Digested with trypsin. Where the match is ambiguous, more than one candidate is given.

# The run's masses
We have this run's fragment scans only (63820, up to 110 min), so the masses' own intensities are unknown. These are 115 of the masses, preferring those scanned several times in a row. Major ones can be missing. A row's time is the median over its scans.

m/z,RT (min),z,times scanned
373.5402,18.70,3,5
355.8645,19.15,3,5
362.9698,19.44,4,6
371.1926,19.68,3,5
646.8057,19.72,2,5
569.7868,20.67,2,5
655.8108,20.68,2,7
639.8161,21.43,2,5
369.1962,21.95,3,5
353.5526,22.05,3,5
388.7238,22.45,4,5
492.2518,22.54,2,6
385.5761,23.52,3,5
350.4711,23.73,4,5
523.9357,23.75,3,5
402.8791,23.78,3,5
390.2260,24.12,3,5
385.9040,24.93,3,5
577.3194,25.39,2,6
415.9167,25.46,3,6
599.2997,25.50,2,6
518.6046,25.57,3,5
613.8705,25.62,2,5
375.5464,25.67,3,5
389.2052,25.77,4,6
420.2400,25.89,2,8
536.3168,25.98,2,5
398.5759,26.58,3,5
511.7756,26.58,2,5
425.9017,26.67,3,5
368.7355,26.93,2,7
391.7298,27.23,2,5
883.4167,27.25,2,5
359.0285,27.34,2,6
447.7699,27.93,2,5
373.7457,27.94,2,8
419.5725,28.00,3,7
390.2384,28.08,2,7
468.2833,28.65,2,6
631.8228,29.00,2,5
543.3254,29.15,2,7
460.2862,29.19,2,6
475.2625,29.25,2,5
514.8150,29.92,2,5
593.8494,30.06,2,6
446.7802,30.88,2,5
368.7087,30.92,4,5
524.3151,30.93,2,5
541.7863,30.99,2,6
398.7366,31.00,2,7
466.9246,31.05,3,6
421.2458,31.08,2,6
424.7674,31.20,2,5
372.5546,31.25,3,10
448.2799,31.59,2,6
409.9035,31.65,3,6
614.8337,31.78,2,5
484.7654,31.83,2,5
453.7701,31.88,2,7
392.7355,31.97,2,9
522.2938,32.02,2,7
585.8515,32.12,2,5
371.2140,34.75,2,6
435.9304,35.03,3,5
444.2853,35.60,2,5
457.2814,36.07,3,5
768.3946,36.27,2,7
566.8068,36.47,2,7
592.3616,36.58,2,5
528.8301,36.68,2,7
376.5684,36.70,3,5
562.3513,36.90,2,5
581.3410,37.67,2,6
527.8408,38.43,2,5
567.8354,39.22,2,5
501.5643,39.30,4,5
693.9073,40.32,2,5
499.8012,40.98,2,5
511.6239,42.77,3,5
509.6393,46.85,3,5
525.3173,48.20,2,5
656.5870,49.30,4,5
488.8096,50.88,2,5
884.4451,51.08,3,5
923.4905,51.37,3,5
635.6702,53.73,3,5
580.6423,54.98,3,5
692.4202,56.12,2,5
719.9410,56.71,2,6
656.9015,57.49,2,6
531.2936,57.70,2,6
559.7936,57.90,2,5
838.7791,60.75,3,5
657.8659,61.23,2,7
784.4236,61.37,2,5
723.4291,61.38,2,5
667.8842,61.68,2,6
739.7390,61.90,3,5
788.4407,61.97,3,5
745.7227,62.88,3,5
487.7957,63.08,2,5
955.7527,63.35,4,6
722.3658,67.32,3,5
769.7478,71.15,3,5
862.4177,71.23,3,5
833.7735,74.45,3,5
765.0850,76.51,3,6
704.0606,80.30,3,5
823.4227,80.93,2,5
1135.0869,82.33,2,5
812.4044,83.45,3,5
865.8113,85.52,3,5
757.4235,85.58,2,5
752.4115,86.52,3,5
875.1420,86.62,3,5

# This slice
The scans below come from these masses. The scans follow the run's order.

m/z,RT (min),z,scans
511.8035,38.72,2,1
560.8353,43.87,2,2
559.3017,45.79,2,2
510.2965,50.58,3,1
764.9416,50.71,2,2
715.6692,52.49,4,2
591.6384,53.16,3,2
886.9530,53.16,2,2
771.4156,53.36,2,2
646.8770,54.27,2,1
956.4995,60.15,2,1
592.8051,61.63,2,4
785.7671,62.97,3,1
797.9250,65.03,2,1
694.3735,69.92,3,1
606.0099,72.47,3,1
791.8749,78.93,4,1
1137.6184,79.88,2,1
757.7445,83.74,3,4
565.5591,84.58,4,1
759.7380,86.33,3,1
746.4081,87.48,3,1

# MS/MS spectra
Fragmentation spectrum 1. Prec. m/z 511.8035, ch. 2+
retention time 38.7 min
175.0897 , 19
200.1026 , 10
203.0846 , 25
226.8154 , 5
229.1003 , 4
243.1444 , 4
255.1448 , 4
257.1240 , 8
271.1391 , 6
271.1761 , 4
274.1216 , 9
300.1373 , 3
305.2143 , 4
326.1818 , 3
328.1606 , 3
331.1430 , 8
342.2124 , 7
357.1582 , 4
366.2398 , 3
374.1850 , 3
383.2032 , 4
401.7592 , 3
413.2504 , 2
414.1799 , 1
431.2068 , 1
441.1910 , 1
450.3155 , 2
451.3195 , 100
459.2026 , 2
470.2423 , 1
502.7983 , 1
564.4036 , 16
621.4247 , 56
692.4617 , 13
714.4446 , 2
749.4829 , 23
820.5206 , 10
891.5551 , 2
Top candidate: MAAGAGIK(+304.21), probability 99%
Annotated peaks:
m/z 451.3195: y1
m/z 564.4036: y2
m/z 621.4247: y3
m/z 692.4617: y4
m/z 749.4829: y5
m/z 820.5206: y6
m/z 891.5551: y7
m/z 203.0846: b2
m/z 274.1216: b3
m/z 331.1430: b4
m/z 459.2026: b6
m/z 441.1910: b6-H2O
m/z 175.0897: a2
m/z 431.2068: a6
m/z 502.7983: p-H2O^2
m/z 200.1026: internal AAG
m/z 257.1240: internal AGAG
m/z 271.1391: internal AAGA
m/z 305.2143: cleaved tag

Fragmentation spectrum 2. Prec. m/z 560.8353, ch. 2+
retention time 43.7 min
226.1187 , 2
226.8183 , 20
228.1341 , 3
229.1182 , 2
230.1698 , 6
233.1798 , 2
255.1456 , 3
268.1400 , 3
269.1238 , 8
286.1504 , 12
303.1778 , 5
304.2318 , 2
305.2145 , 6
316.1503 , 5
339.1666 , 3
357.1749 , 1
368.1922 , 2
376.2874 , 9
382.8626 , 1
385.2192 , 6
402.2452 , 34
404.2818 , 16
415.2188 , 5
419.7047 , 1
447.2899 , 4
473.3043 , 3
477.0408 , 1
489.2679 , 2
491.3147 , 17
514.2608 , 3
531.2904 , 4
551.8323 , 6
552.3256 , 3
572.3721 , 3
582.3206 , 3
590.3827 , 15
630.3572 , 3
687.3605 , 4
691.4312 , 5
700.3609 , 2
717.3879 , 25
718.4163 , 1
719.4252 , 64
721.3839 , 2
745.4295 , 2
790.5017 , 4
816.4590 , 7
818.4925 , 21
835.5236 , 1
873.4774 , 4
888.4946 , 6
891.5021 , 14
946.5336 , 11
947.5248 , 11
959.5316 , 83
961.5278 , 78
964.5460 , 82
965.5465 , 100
Top candidate: (+304.21)-VSVEVQR, probability 99%
Annotated peaks:
m/z 303.1778: y2
m/z 402.2452: y3
m/z 531.2904: y4
m/z 630.3572: y5
m/z 717.3879: y6
m/z 404.2818: b1
m/z 491.3147: b2
m/z 590.3827: b3
m/z 719.4252: b4
m/z 818.4925: b5
m/z 286.1504: y2-NH3
m/z 385.2192: y3-NH3
m/z 514.2608: y4-NH3
m/z 700.3609: y6-NH3
m/z 473.3043: b2-H2O
m/z 572.3721: b3-H2O
m/z 376.2874: a1
m/z 691.4312: a4
m/z 790.5017: a5
m/z 551.8323: p-H2O^2
m/z 552.3256: p-NH3^2
m/z 316.1503: internal SVE
m/z 339.1666: internal EVQ-H2O
m/z 357.1749: internal EVQ
m/z 415.2188: internal SVEV
m/z 305.2145: cleaved tag

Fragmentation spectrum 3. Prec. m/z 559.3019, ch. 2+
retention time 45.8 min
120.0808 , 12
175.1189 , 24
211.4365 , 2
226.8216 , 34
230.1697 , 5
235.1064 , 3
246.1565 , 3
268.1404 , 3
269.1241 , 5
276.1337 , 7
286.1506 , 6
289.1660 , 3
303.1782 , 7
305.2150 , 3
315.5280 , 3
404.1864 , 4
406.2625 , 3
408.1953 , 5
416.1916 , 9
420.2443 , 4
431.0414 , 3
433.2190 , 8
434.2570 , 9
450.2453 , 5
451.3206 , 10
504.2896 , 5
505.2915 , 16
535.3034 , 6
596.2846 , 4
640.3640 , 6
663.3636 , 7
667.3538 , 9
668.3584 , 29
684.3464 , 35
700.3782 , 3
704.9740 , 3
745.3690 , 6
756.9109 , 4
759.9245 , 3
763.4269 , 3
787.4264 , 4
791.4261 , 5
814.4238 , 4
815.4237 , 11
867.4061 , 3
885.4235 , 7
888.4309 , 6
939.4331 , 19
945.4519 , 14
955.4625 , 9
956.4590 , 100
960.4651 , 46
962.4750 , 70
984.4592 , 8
Top candidate: (+304.21)-DTFFGAR, probability 75%
Annotated peaks:
m/z 175.1189: y1
m/z 246.1565: y2
m/z 303.1782: y3
m/z 450.2453: y4
m/z 420.2443: b1
m/z 668.3584: b3
m/z 815.4237: b4
m/z 286.1506: y3-NH3
m/z 433.2190: y4-NH3
m/z 640.3640: a3
m/z 787.4264: a4
m/z 120.0808: immonium F
m/z 305.2150: cleaved tag

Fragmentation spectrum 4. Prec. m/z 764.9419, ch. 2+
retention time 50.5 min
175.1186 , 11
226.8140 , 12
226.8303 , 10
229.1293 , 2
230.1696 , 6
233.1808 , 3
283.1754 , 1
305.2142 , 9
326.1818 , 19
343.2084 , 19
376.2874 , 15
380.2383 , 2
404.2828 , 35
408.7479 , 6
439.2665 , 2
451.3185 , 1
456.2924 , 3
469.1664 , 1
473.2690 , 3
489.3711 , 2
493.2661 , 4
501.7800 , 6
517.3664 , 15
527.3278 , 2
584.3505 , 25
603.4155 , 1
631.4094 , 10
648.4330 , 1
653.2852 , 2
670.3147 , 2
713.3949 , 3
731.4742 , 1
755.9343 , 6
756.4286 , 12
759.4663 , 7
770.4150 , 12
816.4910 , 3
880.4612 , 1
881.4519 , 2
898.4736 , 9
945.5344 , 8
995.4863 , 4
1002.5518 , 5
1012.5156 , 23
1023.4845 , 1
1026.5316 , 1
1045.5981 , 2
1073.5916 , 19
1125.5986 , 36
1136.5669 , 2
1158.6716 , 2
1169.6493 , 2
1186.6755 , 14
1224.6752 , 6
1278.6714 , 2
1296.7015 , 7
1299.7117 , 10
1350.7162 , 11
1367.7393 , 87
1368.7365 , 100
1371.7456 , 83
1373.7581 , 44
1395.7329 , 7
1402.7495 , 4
Top candidate: (+304.21)-VINQGEGAIPAR, probability 99%
Annotated peaks:
m/z 175.1186: y1
m/z 343.2084: y3
m/z 456.2924: y4
m/z 527.3278: y5
m/z 584.3505: y6
m/z 713.3949: y7
m/z 770.4150: y8
m/z 898.4736: y9
m/z 1012.5156: y10
m/z 1125.5986: y11
m/z 404.2828: b1
m/z 517.3664: b2
m/z 631.4094: b3
m/z 759.4663: b4
m/z 816.4910: b5
m/z 945.5344: b6
m/z 1002.5518: b7
m/z 1073.5916: b8
m/z 1186.6755: b9
m/z 229.1293: y2-NH3
m/z 326.1818: y3-NH3
m/z 439.2665: y4-NH3
m/z 880.4612: y9-H2O
m/z 881.4519: y9-NH3
m/z 995.4863: y10-NH3
m/z 1169.6493: b9-NH3
m/z 376.2874: a1
m/z 489.3711: a2
m/z 603.4155: a3
m/z 731.4742: a4
m/z 1045.5981: a8
m/z 1158.6716: a9
m/z 755.9343: p-H2O^2
m/z 756.4286: p-NH3^2
m/z 305.2142: cleaved tag

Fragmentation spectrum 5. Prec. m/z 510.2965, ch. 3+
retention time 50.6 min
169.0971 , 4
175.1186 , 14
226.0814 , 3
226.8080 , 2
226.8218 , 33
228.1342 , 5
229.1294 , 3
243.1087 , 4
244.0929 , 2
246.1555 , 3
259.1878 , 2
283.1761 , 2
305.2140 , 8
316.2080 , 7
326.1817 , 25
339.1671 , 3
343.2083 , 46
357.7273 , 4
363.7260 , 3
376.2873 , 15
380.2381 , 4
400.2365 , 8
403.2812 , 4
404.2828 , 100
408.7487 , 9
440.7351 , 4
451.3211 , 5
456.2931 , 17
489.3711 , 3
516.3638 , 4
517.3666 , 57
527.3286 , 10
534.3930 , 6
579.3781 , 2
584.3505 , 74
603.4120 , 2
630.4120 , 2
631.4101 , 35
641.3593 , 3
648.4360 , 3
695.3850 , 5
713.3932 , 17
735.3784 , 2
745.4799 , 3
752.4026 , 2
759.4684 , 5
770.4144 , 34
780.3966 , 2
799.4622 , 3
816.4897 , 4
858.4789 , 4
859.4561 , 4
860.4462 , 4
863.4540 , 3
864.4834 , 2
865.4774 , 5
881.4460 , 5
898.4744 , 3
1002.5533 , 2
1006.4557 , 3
The same neutral mass as scan 4, in a different charge state and at about the same time. Shared peaks include scan 4's y1, y3, y4, y5, y6, y7, y8 and y9.
Top candidate: (+304.21)-VINQGEGAIPAR, probability 99%
Annotated peaks:
m/z 175.1186: y1
m/z 246.1555: y2
m/z 343.2083: y3
m/z 456.2931: y4
m/z 527.3286: y5
m/z 584.3505: y6
m/z 713.3932: y7
m/z 770.4144: y8
m/z 898.4744: y9
m/z 404.2828: b1
m/z 517.3666: b2
m/z 631.4101: b3
m/z 759.4684: b4
m/z 816.4897: b5
m/z 1002.5533: b7
m/z 229.1294: y2-NH3
m/z 326.1817: y3-NH3
m/z 695.3850: y7-H2O
m/z 752.4026: y8-H2O
m/z 881.4460: y9-NH3
m/z 440.7351: y9-H2O^2
m/z 799.4622: b5-NH3
m/z 376.2873: a1
m/z 489.3711: a2
m/z 603.4120: a3
m/z 169.0971: internal PA
m/z 226.0814: internal GEG-H2O
m/z 228.1342: internal IN
m/z 243.1087: internal NQ
m/z 244.0929: internal GEG
m/z 305.2140: cleaved tag

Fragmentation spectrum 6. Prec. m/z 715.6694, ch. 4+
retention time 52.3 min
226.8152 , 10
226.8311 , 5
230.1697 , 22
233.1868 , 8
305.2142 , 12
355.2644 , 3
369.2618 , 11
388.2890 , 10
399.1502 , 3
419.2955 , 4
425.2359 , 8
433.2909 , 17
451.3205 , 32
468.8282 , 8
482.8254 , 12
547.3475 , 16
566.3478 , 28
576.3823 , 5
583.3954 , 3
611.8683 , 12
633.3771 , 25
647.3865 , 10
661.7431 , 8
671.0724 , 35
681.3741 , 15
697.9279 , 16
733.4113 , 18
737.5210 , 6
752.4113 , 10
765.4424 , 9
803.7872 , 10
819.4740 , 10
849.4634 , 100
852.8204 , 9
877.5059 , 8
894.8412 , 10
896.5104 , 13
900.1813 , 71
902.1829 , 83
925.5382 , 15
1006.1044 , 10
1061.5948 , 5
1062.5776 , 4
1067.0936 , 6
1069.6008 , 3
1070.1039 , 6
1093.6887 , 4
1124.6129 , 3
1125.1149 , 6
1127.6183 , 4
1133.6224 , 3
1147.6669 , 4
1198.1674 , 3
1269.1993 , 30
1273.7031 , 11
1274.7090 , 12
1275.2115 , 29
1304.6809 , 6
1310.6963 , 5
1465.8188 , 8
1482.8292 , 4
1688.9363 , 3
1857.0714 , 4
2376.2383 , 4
Top candidate: (+304.21)-K(+304.21)QVEEAGDK(+304.21)LPADDK(+304.21), probability 99%
Annotated peaks:
m/z 451.3205: y1
m/z 566.3478: y2
m/z 681.3741: y3
m/z 752.4113: y4
m/z 849.4634: y5
m/z 425.2359: y5^2
m/z 697.9279: y7^2
m/z 819.4740: y10^2
m/z 737.5210: b1
m/z 369.2618: b1^2
m/z 433.2909: b2^2
m/z 482.8254: b3^2
m/z 1093.6887: b4
m/z 547.3475: b4^2
m/z 611.8683: b5^2
m/z 647.3865: b6^2
m/z 1465.8188: b8
m/z 733.4113: b8^2
m/z 633.3771: b9^3
m/z 1006.1044: b10^2
m/z 671.0724: b10^3
m/z 1147.6669: b13^2
m/z 765.4424: b13^3
m/z 803.7872: b14^3
m/z 399.1502: internal PADD
m/z 305.2142: cleaved tag

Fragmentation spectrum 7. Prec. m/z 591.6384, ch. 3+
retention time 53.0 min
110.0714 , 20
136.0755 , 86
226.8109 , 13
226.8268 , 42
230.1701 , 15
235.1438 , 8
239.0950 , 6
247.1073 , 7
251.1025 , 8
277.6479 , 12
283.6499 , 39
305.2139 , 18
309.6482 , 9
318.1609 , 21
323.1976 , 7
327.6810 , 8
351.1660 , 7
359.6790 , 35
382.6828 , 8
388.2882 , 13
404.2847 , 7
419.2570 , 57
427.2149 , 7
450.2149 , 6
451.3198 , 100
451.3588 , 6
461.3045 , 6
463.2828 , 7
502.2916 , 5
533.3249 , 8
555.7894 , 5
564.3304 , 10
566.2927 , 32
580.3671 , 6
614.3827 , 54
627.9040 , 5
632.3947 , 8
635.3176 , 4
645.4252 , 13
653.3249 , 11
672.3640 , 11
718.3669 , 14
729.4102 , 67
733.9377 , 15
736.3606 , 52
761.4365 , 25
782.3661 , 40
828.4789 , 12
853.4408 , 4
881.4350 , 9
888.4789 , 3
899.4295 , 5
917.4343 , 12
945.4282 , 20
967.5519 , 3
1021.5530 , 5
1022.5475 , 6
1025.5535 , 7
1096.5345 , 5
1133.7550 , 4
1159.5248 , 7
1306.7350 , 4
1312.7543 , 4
Top candidate: (+304.21)-NM(+15.99)ST(+27.99)YVDYK(+304.21), probability 90%
Annotated peaks:
m/z 451.3198: y1
m/z 614.3827: y2
m/z 729.4102: y3
m/z 828.4789: y4
m/z 419.2570: b1
m/z 566.2927: b2
m/z 653.3249: b3
m/z 782.3661: b4
m/z 945.4282: b5
m/z 1159.5248: b7
m/z 502.2916: b2-CH4SO
m/z 635.3176: b3-H2O
m/z 718.3669: b4-CH4SO
m/z 881.4350: b5-CH4SO
m/z 917.4343: a5
m/z 136.0755: immonium Y
m/z 305.2139: cleaved tag

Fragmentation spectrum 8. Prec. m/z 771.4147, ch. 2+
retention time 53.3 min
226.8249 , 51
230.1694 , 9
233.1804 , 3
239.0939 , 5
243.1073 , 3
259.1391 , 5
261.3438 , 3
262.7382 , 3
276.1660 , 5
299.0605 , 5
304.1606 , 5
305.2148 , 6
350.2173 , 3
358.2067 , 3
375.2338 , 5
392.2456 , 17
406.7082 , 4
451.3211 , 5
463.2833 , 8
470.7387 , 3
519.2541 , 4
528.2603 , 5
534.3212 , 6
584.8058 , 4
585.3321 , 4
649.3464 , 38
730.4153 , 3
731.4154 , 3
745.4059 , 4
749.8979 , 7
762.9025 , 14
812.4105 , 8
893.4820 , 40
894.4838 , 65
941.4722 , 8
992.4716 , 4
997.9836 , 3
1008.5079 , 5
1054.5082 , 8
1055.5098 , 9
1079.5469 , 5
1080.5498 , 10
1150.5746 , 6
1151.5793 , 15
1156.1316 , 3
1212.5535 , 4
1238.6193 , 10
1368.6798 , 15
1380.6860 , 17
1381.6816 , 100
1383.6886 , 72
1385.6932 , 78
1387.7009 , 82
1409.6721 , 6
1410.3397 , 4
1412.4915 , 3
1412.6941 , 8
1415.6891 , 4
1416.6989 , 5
Top candidate: (+304.21)-SAADYQNLVTR, probability 99%
Annotated peaks:
m/z 276.1660: y2
m/z 375.2338: y3
m/z 730.4153: y6
m/z 893.4820: y7
m/z 1008.5079: y8
m/z 1079.5469: y9
m/z 1150.5746: y10
m/z 392.2456: b1
m/z 463.2833: b2
m/z 534.3212: b3
m/z 649.3464: b4
m/z 812.4105: b5
m/z 1054.5082: b7
m/z 259.1391: y2-NH3
m/z 358.2067: y3-NH3
m/z 585.3321: y5-NH3
m/z 762.9025: p-NH3^2
m/z 519.2541: internal YQNL
m/z 305.2148: cleaved tag
m/z 1055.5098: b7 isotope

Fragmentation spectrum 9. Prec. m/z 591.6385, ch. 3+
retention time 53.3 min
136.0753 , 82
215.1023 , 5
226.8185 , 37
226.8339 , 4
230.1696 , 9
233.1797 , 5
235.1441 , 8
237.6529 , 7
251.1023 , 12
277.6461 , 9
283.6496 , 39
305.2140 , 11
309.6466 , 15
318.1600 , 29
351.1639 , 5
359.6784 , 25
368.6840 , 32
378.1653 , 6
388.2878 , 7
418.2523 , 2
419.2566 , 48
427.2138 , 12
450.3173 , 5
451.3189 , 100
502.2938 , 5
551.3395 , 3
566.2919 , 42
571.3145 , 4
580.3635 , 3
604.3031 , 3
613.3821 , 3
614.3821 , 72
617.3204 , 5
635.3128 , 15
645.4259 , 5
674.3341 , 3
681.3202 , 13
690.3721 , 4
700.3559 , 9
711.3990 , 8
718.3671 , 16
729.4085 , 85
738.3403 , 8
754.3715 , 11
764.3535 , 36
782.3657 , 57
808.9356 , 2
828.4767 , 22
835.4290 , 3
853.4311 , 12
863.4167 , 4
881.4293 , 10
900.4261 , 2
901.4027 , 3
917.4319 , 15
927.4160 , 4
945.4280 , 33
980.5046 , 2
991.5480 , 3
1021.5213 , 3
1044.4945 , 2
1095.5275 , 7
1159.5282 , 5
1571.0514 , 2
The same precursor as scan 7 and at about the same time. A modification may sit on another residue here, which would move the fragments between the two sites. Shared peaks include scan 7's b2, b4, b5, b7, y1, y2, y3 and y4.
Top candidate: (+304.21)-NM(+15.99)S(+27.99)TYVDYK(+304.21), probability 65%; else (+304.21)-NM(+15.99)ST(+27.99)YVDYK(+304.21), probability 20%
The site of the modification is ambiguous.
Annotated peaks (best match):
m/z 451.3189: y1
m/z 614.3821: y2
m/z 729.4085: y3
m/z 828.4767: y4
m/z 991.5480: y5
m/z 419.2566: b1
m/z 566.2919: b2
m/z 681.3202: b3
m/z 782.3657: b4
m/z 945.4280: b5
m/z 1044.4945: b6
m/z 1159.5282: b7
m/z 711.3990: y3-H2O
m/z 502.2938: b2-CH4SO
m/z 617.3204: b3-CH4SO
m/z 718.3671: b4-CH4SO
m/z 764.3535: b4-H2O
m/z 881.4293: b5-CH4SO
m/z 927.4160: b5-H2O
m/z 980.5046: b6-CH4SO
m/z 1095.5275: b7-CH4SO
m/z 754.3715: a4
m/z 917.4319: a5
m/z 215.1023: internal VD
m/z 378.1653: internal YVD
m/z 136.0753: immonium Y
m/z 305.2140: cleaved tag

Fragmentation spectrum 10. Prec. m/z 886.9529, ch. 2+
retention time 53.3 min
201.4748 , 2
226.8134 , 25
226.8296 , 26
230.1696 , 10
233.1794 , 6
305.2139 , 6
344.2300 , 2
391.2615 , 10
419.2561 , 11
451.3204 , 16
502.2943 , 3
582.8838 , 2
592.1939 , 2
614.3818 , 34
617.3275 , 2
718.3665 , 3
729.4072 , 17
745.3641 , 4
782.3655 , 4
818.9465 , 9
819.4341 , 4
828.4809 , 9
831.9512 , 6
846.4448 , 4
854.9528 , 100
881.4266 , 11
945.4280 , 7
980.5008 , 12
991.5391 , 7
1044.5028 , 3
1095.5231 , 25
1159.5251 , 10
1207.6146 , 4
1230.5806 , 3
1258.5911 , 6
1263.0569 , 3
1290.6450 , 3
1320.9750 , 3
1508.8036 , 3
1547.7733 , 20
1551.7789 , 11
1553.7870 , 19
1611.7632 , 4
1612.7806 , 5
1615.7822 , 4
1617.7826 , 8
Same neutral mass as scan 7, at another charge and at about the same time. A modification may sit on another residue here, which would move the fragments between the two sites. The peaks in common include scan 7's b1, b4, b5, b7, y1, y2, y3 and y4.
Top candidate: (+304.21)-NM(+15.99)S(+27.99)TYVDYK(+304.21), probability 55%; else (+304.21)-NM(+15.99)ST(+27.99)YVDYK(+304.21), probability 35%
The site of the modification is ambiguous.
Annotated peaks (best match):
m/z 451.3204: y1
m/z 614.3818: y2
m/z 729.4072: y3
m/z 828.4809: y4
m/z 991.5391: y5
m/z 1207.6146: y7
m/z 419.2561: b1
m/z 782.3655: b4
m/z 945.4280: b5
m/z 1044.5028: b6
m/z 1159.5251: b7
m/z 1290.6450: y8-CH4SO
m/z 502.2943: b2-CH4SO
m/z 718.3665: b4-CH4SO
m/z 881.4266: b5-CH4SO
m/z 980.5008: b6-CH4SO
m/z 1095.5231: b7-CH4SO
m/z 1258.5911: b8-CH4SO
m/z 391.2615: a1
m/z 854.9528: p-CH4SO^2
m/z 305.2139: cleaved tag

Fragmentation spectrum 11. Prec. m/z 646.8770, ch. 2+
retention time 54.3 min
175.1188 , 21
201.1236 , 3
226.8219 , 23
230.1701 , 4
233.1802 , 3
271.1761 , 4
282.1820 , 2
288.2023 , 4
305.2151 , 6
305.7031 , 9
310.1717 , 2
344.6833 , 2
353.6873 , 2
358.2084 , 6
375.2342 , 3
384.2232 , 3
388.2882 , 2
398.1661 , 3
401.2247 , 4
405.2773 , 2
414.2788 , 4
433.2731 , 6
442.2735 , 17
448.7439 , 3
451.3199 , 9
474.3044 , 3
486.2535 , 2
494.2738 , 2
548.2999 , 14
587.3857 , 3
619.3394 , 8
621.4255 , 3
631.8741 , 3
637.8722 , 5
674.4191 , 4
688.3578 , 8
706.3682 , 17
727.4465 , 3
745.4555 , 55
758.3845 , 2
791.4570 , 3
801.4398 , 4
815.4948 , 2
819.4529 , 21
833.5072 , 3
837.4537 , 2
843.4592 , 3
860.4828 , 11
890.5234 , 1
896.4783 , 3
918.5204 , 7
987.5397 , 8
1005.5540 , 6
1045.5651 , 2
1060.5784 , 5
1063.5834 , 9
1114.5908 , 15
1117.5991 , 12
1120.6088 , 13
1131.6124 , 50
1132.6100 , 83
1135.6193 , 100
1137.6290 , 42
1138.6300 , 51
Top candidate: (+304.21)-QDASLVSIR, probability 99%
Annotated peaks:
m/z 175.1188: y1
m/z 288.2023: y2
m/z 375.2342: y3
m/z 474.3044: y4
m/z 587.3857: y5
m/z 674.4191: y6
m/z 745.4555: y7
m/z 860.4828: y8
m/z 433.2731: b1
m/z 548.2999: b2
m/z 619.3394: b3
m/z 706.3682: b4
m/z 819.4529: b5
m/z 918.5204: b6
m/z 1005.5540: b7
m/z 271.1761: y2-NH3
m/z 358.2084: y3-NH3
m/z 727.4465: y7-H2O
m/z 843.4592: y8-NH3
m/z 688.3578: b4-H2O
m/z 801.4398: b5-H2O
m/z 987.5397: b7-H2O
m/z 405.2773: a1
m/z 791.4570: a5
m/z 890.5234: a6
m/z 637.8722: p-H2O^2
m/z 305.2151: cleaved tag

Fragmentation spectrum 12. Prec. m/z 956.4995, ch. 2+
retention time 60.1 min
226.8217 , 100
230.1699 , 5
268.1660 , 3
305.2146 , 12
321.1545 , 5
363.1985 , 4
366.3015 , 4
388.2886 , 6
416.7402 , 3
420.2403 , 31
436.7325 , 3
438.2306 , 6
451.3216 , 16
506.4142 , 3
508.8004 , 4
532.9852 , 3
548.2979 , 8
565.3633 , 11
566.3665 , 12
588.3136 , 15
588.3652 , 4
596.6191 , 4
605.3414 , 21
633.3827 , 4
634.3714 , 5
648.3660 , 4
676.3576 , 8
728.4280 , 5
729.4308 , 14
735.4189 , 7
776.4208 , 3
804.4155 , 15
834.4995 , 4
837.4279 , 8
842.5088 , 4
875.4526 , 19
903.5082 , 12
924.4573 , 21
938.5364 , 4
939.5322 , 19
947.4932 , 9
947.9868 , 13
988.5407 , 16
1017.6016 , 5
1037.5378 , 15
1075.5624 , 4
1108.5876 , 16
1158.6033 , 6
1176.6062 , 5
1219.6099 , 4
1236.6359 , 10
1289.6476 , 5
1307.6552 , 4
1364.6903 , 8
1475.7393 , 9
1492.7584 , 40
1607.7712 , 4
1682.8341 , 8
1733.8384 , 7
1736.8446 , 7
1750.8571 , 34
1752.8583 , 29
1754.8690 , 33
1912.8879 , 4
Top candidate: (+304.21)-DQQQAISTMPGIYR, probability 99%
Annotated peaks:
m/z 605.3414: y5
m/z 837.4279: y7
m/z 924.4573: y8
m/z 1037.5378: y9
m/z 1108.5876: y10
m/z 1236.6359: y11
m/z 1364.6903: y12
m/z 1492.7584: y13
m/z 420.2403: b1
m/z 548.2979: b2
m/z 676.3576: b3
m/z 804.4155: b4
m/z 875.4526: b5
m/z 988.5407: b6
m/z 1075.5624: b7
m/z 1176.6062: b8
m/z 1307.6552: b9
m/z 321.1545: y2-NH3
m/z 588.3136: y5-NH3
m/z 1219.6099: y11-NH3
m/z 1475.7393: y13-NH3
m/z 1158.6033: b8-H2O
m/z 1289.6476: b9-H2O
m/z 648.3660: a3
m/z 776.4208: a4
m/z 947.4932: p-H2O^2
m/z 947.9868: p-NH3^2
m/z 268.1660: internal PGI
m/z 305.2146: cleaved tag

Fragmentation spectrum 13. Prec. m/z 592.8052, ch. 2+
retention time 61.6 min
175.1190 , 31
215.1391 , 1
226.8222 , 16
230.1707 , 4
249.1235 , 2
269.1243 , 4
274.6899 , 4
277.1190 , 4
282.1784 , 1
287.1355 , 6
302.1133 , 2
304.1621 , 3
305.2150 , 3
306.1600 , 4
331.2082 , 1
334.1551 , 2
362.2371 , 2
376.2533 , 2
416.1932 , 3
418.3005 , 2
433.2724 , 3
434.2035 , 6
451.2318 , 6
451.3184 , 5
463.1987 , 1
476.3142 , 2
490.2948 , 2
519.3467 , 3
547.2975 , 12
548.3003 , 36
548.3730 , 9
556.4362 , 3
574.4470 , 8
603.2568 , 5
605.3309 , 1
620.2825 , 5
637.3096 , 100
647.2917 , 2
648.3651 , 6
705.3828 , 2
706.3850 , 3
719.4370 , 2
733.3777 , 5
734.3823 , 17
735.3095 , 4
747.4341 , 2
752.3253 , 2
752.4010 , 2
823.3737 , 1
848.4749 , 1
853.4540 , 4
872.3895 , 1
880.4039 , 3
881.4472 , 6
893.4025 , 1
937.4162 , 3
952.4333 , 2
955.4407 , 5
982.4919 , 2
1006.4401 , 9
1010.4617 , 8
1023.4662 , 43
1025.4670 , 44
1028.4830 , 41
Top candidate: (+304.21)-GADWFER, probability 99%
Annotated peaks:
m/z 175.1190: y1
m/z 304.1621: y2
m/z 451.2318: y3
m/z 637.3096: y4
m/z 823.3737: y6
m/z 362.2371: b1
m/z 433.2724: b2
m/z 548.3003: b3
m/z 734.3823: b4
m/z 881.4472: b5
m/z 287.1355: y2-NH3
m/z 434.2035: y3-NH3
m/z 620.2825: y4-NH3
m/z 735.3095: y5-NH3
m/z 706.3850: a4
m/z 853.4540: a5
m/z 249.1235: internal FE-CO
m/z 277.1190: internal FE
m/z 302.1133: internal DW
m/z 306.1600: internal WF-CO
m/z 334.1551: internal WF
m/z 463.1987: internal WFE
m/z 305.2150: cleaved tag

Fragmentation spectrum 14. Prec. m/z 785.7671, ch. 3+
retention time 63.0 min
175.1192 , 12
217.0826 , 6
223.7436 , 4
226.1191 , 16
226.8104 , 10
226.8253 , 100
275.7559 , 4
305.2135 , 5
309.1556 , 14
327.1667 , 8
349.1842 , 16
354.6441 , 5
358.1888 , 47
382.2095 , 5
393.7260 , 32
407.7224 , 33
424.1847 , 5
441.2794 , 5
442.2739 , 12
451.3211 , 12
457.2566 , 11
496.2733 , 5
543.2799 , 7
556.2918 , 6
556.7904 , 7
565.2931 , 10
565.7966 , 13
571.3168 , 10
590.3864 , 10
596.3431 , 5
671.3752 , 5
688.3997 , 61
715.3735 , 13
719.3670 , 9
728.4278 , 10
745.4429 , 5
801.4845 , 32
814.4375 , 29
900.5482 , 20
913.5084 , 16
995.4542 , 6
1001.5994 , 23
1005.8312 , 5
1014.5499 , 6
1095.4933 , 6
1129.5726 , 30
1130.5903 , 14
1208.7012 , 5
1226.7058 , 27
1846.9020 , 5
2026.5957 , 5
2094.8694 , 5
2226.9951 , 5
Top candidate: (+304.21)-HESGVVTDPQTVLPTTTLR, probability 99%
Annotated peaks:
m/z 175.1192: y1
m/z 688.3997: y6
m/z 801.4845: y7
m/z 900.5482: y8
m/z 1001.5994: y9
m/z 1226.7058: y11
m/z 671.3752: y12^2
m/z 442.2739: b1
m/z 571.3168: b2
m/z 715.3735: b4
m/z 358.1888: b4^2
m/z 814.4375: b5
m/z 407.7224: b5^2
m/z 913.5084: b6
m/z 457.2566: b6^2
m/z 1014.5499: b7
m/z 1129.5726: b8
m/z 565.2931: b8^2
m/z 1208.7012: y11-H2O
m/z 349.1842: b4-H2O^2
m/z 556.2918: b8-H2O^2
m/z 719.3670: b11-H2O^2
m/z 217.0826: internal ES
m/z 226.1191: internal PQ
m/z 309.1556: internal PQT-H2O
m/z 327.1667: internal PQT
m/z 305.2135: cleaved tag
m/z 556.7904: b8-H2O^2 isotope
m/z 565.7966: b8^2 isotope

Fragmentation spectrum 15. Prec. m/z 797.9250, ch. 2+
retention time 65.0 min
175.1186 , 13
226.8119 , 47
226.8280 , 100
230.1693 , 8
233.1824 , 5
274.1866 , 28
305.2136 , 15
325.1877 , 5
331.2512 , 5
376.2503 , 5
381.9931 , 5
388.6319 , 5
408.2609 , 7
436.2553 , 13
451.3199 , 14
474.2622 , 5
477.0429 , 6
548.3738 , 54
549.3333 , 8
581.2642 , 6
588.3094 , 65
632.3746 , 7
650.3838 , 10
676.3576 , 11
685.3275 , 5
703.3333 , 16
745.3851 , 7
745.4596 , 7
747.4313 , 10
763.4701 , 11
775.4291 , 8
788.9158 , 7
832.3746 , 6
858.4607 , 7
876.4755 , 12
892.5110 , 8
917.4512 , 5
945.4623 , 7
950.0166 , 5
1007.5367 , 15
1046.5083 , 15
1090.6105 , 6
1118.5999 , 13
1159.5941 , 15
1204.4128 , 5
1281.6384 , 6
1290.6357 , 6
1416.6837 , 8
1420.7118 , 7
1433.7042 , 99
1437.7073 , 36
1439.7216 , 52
Top candidate: (+304.21)-MLTIEDNAEVR, probability 99%
Annotated peaks:
m/z 175.1186: y1
m/z 274.1866: y2
m/z 474.2622: y4
m/z 588.3094: y5
m/z 703.3333: y6
m/z 832.3746: y7
m/z 945.4623: y8
m/z 1046.5083: y9
m/z 1159.5941: y10
m/z 436.2553: b1
m/z 549.3333: b2
m/z 650.3838: b3
m/z 763.4701: b4
m/z 892.5110: b5
m/z 1007.5367: b6
m/z 1420.7118: b10
m/z 685.3275: y6-H2O
m/z 632.3746: b3-H2O
m/z 745.4596: b4-H2O
m/z 408.2609: a1
m/z 788.9158: p-H2O^2
m/z 305.2136: cleaved tag

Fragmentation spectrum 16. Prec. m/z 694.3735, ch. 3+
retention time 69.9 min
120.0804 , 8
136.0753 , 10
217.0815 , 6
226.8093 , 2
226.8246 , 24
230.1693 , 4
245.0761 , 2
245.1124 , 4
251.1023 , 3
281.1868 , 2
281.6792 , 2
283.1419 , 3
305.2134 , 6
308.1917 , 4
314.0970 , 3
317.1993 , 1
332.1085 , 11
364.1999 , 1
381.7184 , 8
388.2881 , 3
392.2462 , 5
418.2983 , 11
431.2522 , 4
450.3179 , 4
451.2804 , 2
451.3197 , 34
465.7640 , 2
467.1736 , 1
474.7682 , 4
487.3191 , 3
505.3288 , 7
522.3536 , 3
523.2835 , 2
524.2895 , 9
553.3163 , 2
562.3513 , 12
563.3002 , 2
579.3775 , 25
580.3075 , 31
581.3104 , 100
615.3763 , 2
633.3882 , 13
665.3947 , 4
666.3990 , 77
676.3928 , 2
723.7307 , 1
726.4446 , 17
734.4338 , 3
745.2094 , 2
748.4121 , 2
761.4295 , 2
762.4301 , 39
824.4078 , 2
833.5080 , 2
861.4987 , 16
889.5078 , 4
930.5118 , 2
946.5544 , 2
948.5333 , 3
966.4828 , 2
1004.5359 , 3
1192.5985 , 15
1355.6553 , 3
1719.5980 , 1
Top candidate: (+304.21)-LSQEVSEDYFQK(+304.21), probability 99%
Annotated peaks:
m/z 451.3197: y1
m/z 579.3775: y2
m/z 726.4446: y3
m/z 889.5078: y4
m/z 1004.5359: y5
m/z 418.2983: b1
m/z 505.3288: b2
m/z 633.3882: b3
m/z 762.4301: b4
m/z 861.4987: b5
m/z 948.5333: b6
m/z 1192.5985: b8
m/z 1355.6553: b9
m/z 562.3513: y2-NH3
m/z 281.6792: y2-NH3^2
m/z 487.3191: b2-H2O
m/z 615.3763: b3-H2O
m/z 930.5118: b6-H2O
m/z 734.4338: a4
m/z 833.5080: a5
m/z 314.0970: internal SED-H2O
m/z 332.1085: internal SED
m/z 120.0804: immonium F
m/z 136.0753: immonium Y
m/z 305.2134: cleaved tag

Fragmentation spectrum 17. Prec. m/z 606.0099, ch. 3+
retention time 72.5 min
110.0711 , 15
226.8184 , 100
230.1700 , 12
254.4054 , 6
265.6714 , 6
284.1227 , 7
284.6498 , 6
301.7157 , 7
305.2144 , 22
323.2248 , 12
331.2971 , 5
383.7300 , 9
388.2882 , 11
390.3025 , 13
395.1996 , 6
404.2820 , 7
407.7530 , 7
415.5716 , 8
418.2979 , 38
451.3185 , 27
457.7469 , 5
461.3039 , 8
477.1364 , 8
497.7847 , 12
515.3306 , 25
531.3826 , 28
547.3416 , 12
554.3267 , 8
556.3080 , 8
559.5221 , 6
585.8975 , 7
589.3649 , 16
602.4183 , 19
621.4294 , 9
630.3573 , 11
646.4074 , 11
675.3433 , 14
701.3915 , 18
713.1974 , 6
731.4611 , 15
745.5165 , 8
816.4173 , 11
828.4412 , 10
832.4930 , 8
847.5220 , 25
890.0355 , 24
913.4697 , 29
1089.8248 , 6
Top candidate: (+304.21)-LIAETAPDAN(+0.98)NLLR, probability 95%
Annotated peaks:
m/z 515.3306: y4
m/z 630.3573: y5
m/z 701.3915: y6
m/z 816.4173: y7
m/z 913.4697: y8
m/z 418.2979: b1
m/z 531.3826: b2
m/z 602.4183: b3
m/z 731.4611: b4
m/z 390.3025: a1
m/z 284.1227: internal APD
m/z 305.2144: cleaved tag

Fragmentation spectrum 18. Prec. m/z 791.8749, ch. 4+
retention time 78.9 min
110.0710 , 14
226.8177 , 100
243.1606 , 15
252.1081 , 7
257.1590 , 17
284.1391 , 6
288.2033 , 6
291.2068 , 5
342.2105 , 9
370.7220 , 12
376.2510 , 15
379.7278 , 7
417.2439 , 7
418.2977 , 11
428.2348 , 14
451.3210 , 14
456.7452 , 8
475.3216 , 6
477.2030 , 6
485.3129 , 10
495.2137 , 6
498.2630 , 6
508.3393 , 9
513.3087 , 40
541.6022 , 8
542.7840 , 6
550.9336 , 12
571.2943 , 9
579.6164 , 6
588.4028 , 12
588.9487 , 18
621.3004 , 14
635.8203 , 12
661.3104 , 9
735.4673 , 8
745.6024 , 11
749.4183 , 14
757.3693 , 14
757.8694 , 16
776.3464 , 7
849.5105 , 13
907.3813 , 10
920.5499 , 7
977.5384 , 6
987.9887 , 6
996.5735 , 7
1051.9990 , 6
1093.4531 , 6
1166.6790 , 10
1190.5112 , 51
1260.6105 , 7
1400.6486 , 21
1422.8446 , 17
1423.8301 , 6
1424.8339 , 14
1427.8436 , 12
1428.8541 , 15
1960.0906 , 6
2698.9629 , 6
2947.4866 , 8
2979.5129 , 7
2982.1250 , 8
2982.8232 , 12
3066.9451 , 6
Top candidate: (+304.21)-AHIGGN(+0.98)GTAGEWGHNPLPWMDEDELR, probability 99%
Annotated peaks:
m/z 288.2033: y2
m/z 417.2439: y3
m/z 661.3104: y5
m/z 776.3464: y6
m/z 907.3813: y7
m/z 1093.4531: y8
m/z 1190.5112: y9
m/z 1400.6486: y11
m/z 376.2510: b1
m/z 513.3087: b2
m/z 257.1590: b2^2
m/z 342.2105: b4^2
m/z 370.7220: b5^2
m/z 428.2348: b6^2
m/z 456.7452: b7^2
m/z 542.7840: b9^2
m/z 571.2943: b10^2
m/z 635.8203: b11^2
m/z 757.3693: b13^2
m/z 550.9336: b14^3
m/z 588.9487: b15^3
m/z 621.3004: b16^3
m/z 987.9887: b17^2
m/z 498.2630: b8-H2O^2
m/z 485.3129: a2
m/z 252.1081: internal HN
m/z 284.1391: internal PW
m/z 110.0710: immonium H
m/z 757.8694: b13^2 isotope

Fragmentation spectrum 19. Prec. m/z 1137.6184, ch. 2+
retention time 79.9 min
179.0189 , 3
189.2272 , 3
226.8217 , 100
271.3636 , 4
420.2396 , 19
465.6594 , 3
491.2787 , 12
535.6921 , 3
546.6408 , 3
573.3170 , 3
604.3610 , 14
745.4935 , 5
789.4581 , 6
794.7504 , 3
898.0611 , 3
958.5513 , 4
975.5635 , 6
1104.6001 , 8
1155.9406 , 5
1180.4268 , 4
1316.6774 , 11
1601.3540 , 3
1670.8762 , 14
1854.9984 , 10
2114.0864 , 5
Top candidate: (+304.21)-N(+0.98)AIPSGIPDESVPLYLQR, probability 90%
Annotated peaks:
m/z 789.4581: y6
m/z 975.5635: y8
m/z 1104.6001: y9
m/z 1316.6774: y11
m/z 1670.8762: y15
m/z 1854.9984: y17
m/z 420.2396: b1
m/z 491.2787: b2
m/z 604.3610: b3
m/z 958.5513: b7

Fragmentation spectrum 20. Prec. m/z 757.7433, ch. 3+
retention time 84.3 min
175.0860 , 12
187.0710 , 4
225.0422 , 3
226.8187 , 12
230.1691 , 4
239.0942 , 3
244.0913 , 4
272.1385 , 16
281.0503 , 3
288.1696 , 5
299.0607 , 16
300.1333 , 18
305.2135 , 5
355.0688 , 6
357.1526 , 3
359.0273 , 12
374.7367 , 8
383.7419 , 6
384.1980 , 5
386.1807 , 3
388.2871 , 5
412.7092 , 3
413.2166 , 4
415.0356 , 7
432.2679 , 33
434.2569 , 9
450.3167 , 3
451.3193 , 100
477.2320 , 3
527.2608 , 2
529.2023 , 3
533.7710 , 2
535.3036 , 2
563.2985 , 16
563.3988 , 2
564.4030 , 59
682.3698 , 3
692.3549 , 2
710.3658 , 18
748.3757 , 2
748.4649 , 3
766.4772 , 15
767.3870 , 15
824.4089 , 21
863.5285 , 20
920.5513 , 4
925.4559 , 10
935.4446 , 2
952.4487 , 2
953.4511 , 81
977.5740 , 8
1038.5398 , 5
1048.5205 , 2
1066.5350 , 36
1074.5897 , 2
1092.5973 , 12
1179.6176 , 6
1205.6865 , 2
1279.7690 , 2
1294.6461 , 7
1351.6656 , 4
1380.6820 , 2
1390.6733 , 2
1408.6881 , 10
Top candidate: (+304.21)-EEFGGELIDGGPW(+15.99)LK(+304.21), probability 90%
Annotated peaks:
m/z 451.3193: y1
m/z 564.4030: y2
m/z 766.4772: y3
m/z 383.7419: y3^2
m/z 863.5285: y4
m/z 432.2679: y4^2
m/z 920.5513: y5
m/z 977.5740: y6
m/z 1092.5973: y7
m/z 1205.6865: y8
m/z 434.2569: b1
m/z 563.2985: b2
m/z 710.3658: b3
m/z 767.3870: b4
m/z 824.4089: b5
m/z 953.4511: b6
m/z 1066.5350: b7
m/z 1179.6176: b8
m/z 1294.6461: b9
m/z 1351.6656: b10
m/z 1408.6881: b11
m/z 748.4649: y3-H2O
m/z 1074.5897: y7-H2O
m/z 692.3549: b3-H2O
m/z 935.4446: b6-H2O
m/z 1048.5205: b7-H2O
m/z 1390.6733: b11-H2O
m/z 535.3036: a2
m/z 682.3698: a3
m/z 925.4559: a6
m/z 1038.5398: a7
m/z 187.0710: internal GE
m/z 244.0913: internal GGE
m/z 272.1385: internal PW(+15.99)-CO
m/z 300.1333: internal PW(+15.99)
m/z 357.1526: internal GPW(+15.99)
m/z 413.2166: internal PW(+15.99)L
m/z 305.2135: cleaved tag

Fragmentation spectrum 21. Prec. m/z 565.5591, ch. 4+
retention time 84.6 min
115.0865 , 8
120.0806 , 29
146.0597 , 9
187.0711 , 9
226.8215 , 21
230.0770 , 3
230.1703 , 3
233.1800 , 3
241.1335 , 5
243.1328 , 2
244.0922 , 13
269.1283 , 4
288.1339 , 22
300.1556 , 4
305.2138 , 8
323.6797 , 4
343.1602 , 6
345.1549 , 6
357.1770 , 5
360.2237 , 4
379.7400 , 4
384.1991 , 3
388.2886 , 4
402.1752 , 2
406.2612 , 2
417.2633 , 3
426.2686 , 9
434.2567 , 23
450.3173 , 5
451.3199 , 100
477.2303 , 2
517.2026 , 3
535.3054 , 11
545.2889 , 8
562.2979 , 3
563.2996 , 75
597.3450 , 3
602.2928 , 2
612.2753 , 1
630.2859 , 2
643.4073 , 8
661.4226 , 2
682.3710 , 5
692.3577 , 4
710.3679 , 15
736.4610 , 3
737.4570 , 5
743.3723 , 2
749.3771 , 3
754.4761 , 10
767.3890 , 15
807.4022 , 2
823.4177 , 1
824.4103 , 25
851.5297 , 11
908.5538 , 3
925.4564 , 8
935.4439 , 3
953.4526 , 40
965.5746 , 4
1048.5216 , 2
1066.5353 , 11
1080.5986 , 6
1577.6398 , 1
Compared with scan 20, this peptide measures about 12.00 Da lighter. The peaks in common include scan 20's b1, b2, b3, b4, b5, b6, b7 and y1. Moved by the same mass, divided by the ion's charge: that scan's y3 to 754.4761, y4 to 851.5297, y4^2 to 426.2686, y5 to 908.5538, y6 to 965.5746.
Top candidate: (+304.21)-EEFGGELIDGGPW(+3.99)LK(+304.21), probability 90%
Annotated peaks:
m/z 451.3199: y1
m/z 754.4761: y3
m/z 851.5297: y4
m/z 426.2686: y4^2
m/z 908.5538: y5
m/z 965.5746: y6
m/z 1080.5986: y7
m/z 597.3450: y8^2
m/z 434.2567: b1
m/z 563.2996: b2
m/z 710.3679: b3
m/z 767.3890: b4
m/z 824.4103: b5
m/z 953.4526: b6
m/z 1066.5353: b7
m/z 737.4570: y3-NH3
m/z 545.2889: b2-H2O
m/z 692.3577: b3-H2O
m/z 749.3771: b4-H2O
m/z 935.4439: b6-H2O
m/z 1048.5216: b7-H2O
m/z 406.2612: a1
m/z 535.3054: a2
m/z 682.3710: a3
m/z 925.4564: a6
m/z 187.0711: internal GE
m/z 230.0770: internal DGG
m/z 243.1328: internal EL
m/z 244.0922: internal GGE
m/z 288.1339: internal PW(+3.99)
m/z 300.1556: internal GEL
m/z 343.1602: internal IDGG
m/z 345.1549: internal GPW(+3.99)
m/z 357.1770: internal GGEL
m/z 402.1752: internal GGPW(+3.99)
m/z 120.0806: immonium F
m/z 305.2138: cleaved tag

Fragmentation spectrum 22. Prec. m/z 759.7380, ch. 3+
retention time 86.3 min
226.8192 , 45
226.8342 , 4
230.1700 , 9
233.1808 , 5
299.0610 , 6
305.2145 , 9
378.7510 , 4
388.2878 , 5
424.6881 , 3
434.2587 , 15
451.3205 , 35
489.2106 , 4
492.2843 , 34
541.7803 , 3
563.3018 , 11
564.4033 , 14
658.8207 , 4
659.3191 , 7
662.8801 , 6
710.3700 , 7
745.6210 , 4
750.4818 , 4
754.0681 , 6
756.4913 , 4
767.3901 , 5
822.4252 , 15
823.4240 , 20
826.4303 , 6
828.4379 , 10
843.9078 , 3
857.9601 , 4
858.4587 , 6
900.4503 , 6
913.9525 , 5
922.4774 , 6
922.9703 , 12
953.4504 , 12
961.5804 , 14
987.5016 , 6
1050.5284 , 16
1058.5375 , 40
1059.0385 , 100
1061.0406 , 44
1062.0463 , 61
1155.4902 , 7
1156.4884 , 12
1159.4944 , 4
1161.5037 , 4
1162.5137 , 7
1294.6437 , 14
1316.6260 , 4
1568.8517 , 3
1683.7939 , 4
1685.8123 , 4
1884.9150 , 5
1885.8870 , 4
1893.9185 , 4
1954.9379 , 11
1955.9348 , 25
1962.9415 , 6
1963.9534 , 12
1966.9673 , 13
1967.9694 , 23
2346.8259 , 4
Relative to scan 20, this peptide measures about 5.98 Da heavier. The peaks in common include scan 20's b1, b2, b3, b4, b6, y1 and y2.
Top candidate: (+304.21)-EEFGGELIDGGPWLK(+304.21) plus a sodium ion in place of a proton (+21.982 Da), site not determined, probability 90%
Annotated peaks:
m/z 451.3205: y1
m/z 564.4033: y2
m/z 750.4818: y3
m/z 961.5804: y6
m/z 662.8801: y9^2
m/z 857.9601: y13^2
m/z 922.4774: y14^2
m/z 434.2587: b1
m/z 563.3018: b2
m/z 710.3700: b3
m/z 767.3901: b4
m/z 953.4504: b6
m/z 1316.6260: b9
m/z 913.9525: y14-NH3^2
m/z 754.0681: p-NH3^3
m/z 305.2145: cleaved tag
m/z 858.4587: y13^2 isotope

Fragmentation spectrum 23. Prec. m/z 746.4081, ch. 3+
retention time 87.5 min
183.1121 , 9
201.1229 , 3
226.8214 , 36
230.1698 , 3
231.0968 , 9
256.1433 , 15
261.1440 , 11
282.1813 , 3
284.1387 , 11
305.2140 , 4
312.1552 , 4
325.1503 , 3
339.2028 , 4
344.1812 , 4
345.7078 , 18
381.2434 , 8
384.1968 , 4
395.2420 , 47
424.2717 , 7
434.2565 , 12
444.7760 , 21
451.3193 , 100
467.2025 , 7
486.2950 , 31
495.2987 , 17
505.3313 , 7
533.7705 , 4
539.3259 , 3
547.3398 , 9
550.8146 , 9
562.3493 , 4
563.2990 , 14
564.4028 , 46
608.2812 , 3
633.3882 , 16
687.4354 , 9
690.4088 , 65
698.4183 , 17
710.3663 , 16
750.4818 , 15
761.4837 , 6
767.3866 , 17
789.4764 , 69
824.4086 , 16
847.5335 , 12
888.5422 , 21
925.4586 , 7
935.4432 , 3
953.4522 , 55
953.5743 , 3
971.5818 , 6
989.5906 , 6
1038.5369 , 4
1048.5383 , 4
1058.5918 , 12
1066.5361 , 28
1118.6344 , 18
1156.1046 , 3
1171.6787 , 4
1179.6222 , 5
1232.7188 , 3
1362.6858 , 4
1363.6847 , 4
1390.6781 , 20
Against scan 21, the neutral mass is about 22.00 Da lighter. The peaks in common include that scan's b1, b2, b3, b4, b5, b6, b7 and y1. Moved by the same mass: that scan's y7 to 1058.5918.
Top candidate: (+304.21)-EEFGGELID(-18.01)GGPWLK(+304.21), probability 85%
Annotated peaks:
m/z 451.3193: y1
m/z 564.4028: y2
m/z 750.4818: y3
m/z 847.5335: y4
m/z 424.2717: y4^2
m/z 1058.5918: y7
m/z 1171.6787: y8
m/z 434.2565: b1
m/z 563.2990: b2
m/z 710.3663: b3
m/z 767.3866: b4
m/z 824.4086: b5
m/z 953.4522: b6
m/z 1066.5361: b7
m/z 1179.6222: b8
m/z 1390.6781: b11
m/z 935.4432: b6-H2O
m/z 925.4586: a6
m/z 1038.5369: a7
m/z 1362.6858: a11
m/z 256.1433: internal PW-CO
m/z 284.1387: internal PW
m/z 325.1503: internal ID(-18.01)GG
m/z 305.2140: cleaved tag
m/z 1363.6847: a11 isotope

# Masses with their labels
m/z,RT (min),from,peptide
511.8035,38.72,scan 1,MAAGAGIK(+304.21)
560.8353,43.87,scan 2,(+304.21)-VSVEVQR
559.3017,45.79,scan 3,(+304.21)-DTFFGAR (uncertain)
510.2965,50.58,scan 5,(+304.21)-VINQGEGAIPAR
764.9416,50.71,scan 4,(+304.21)-VINQGEGAIPAR
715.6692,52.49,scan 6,(+304.21)-K(+304.21)QVEEAGDK(+304.21)LPADDK(+304.21)
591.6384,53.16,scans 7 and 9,(+304.21)-NM(+15.99)ST(+27.99)YVDYK(+304.21)
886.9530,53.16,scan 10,(+304.21)-NM(+15.99)S(+27.99)TYVDYK(+304.21) (site uncertain)
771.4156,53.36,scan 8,(+304.21)-SAADYQNLVTR
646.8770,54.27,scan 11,(+304.21)-QDASLVSIR
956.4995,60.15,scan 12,(+304.21)-DQQQAISTMPGIYR
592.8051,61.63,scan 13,(+304.21)-GADWFER
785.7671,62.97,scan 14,(+304.21)-HESGVVTDPQTVLPTTTLR
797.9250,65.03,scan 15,(+304.21)-MLTIEDNAEVR
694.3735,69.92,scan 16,(+304.21)-LSQEVSEDYFQK(+304.21)
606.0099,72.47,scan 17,(+304.21)-LIAETAPDAN(+0.98)NLLR
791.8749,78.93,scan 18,(+304.21)-AHIGGN(+0.98)GTAGEWGHNPLPWMDEDELR
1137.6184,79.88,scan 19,(+304.21)-N(+0.98)AIPSGIPDESVPLYLQR
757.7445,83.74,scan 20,(+304.21)-EEFGGELIDGGPW(+15.99)LK(+304.21)
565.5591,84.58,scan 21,(+304.21)-EEFGGELIDGGPW(+3.99)LK(+304.21)
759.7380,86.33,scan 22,"(+304.21)-EEFGGELIDGGPWLK(+304.21) and a sodium ion in place of a proton (+21.982 Da), position not fixed by the fragments"
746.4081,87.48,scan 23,(+304.21)-EEFGGELID(-18.01)GGPWLK(+304.21)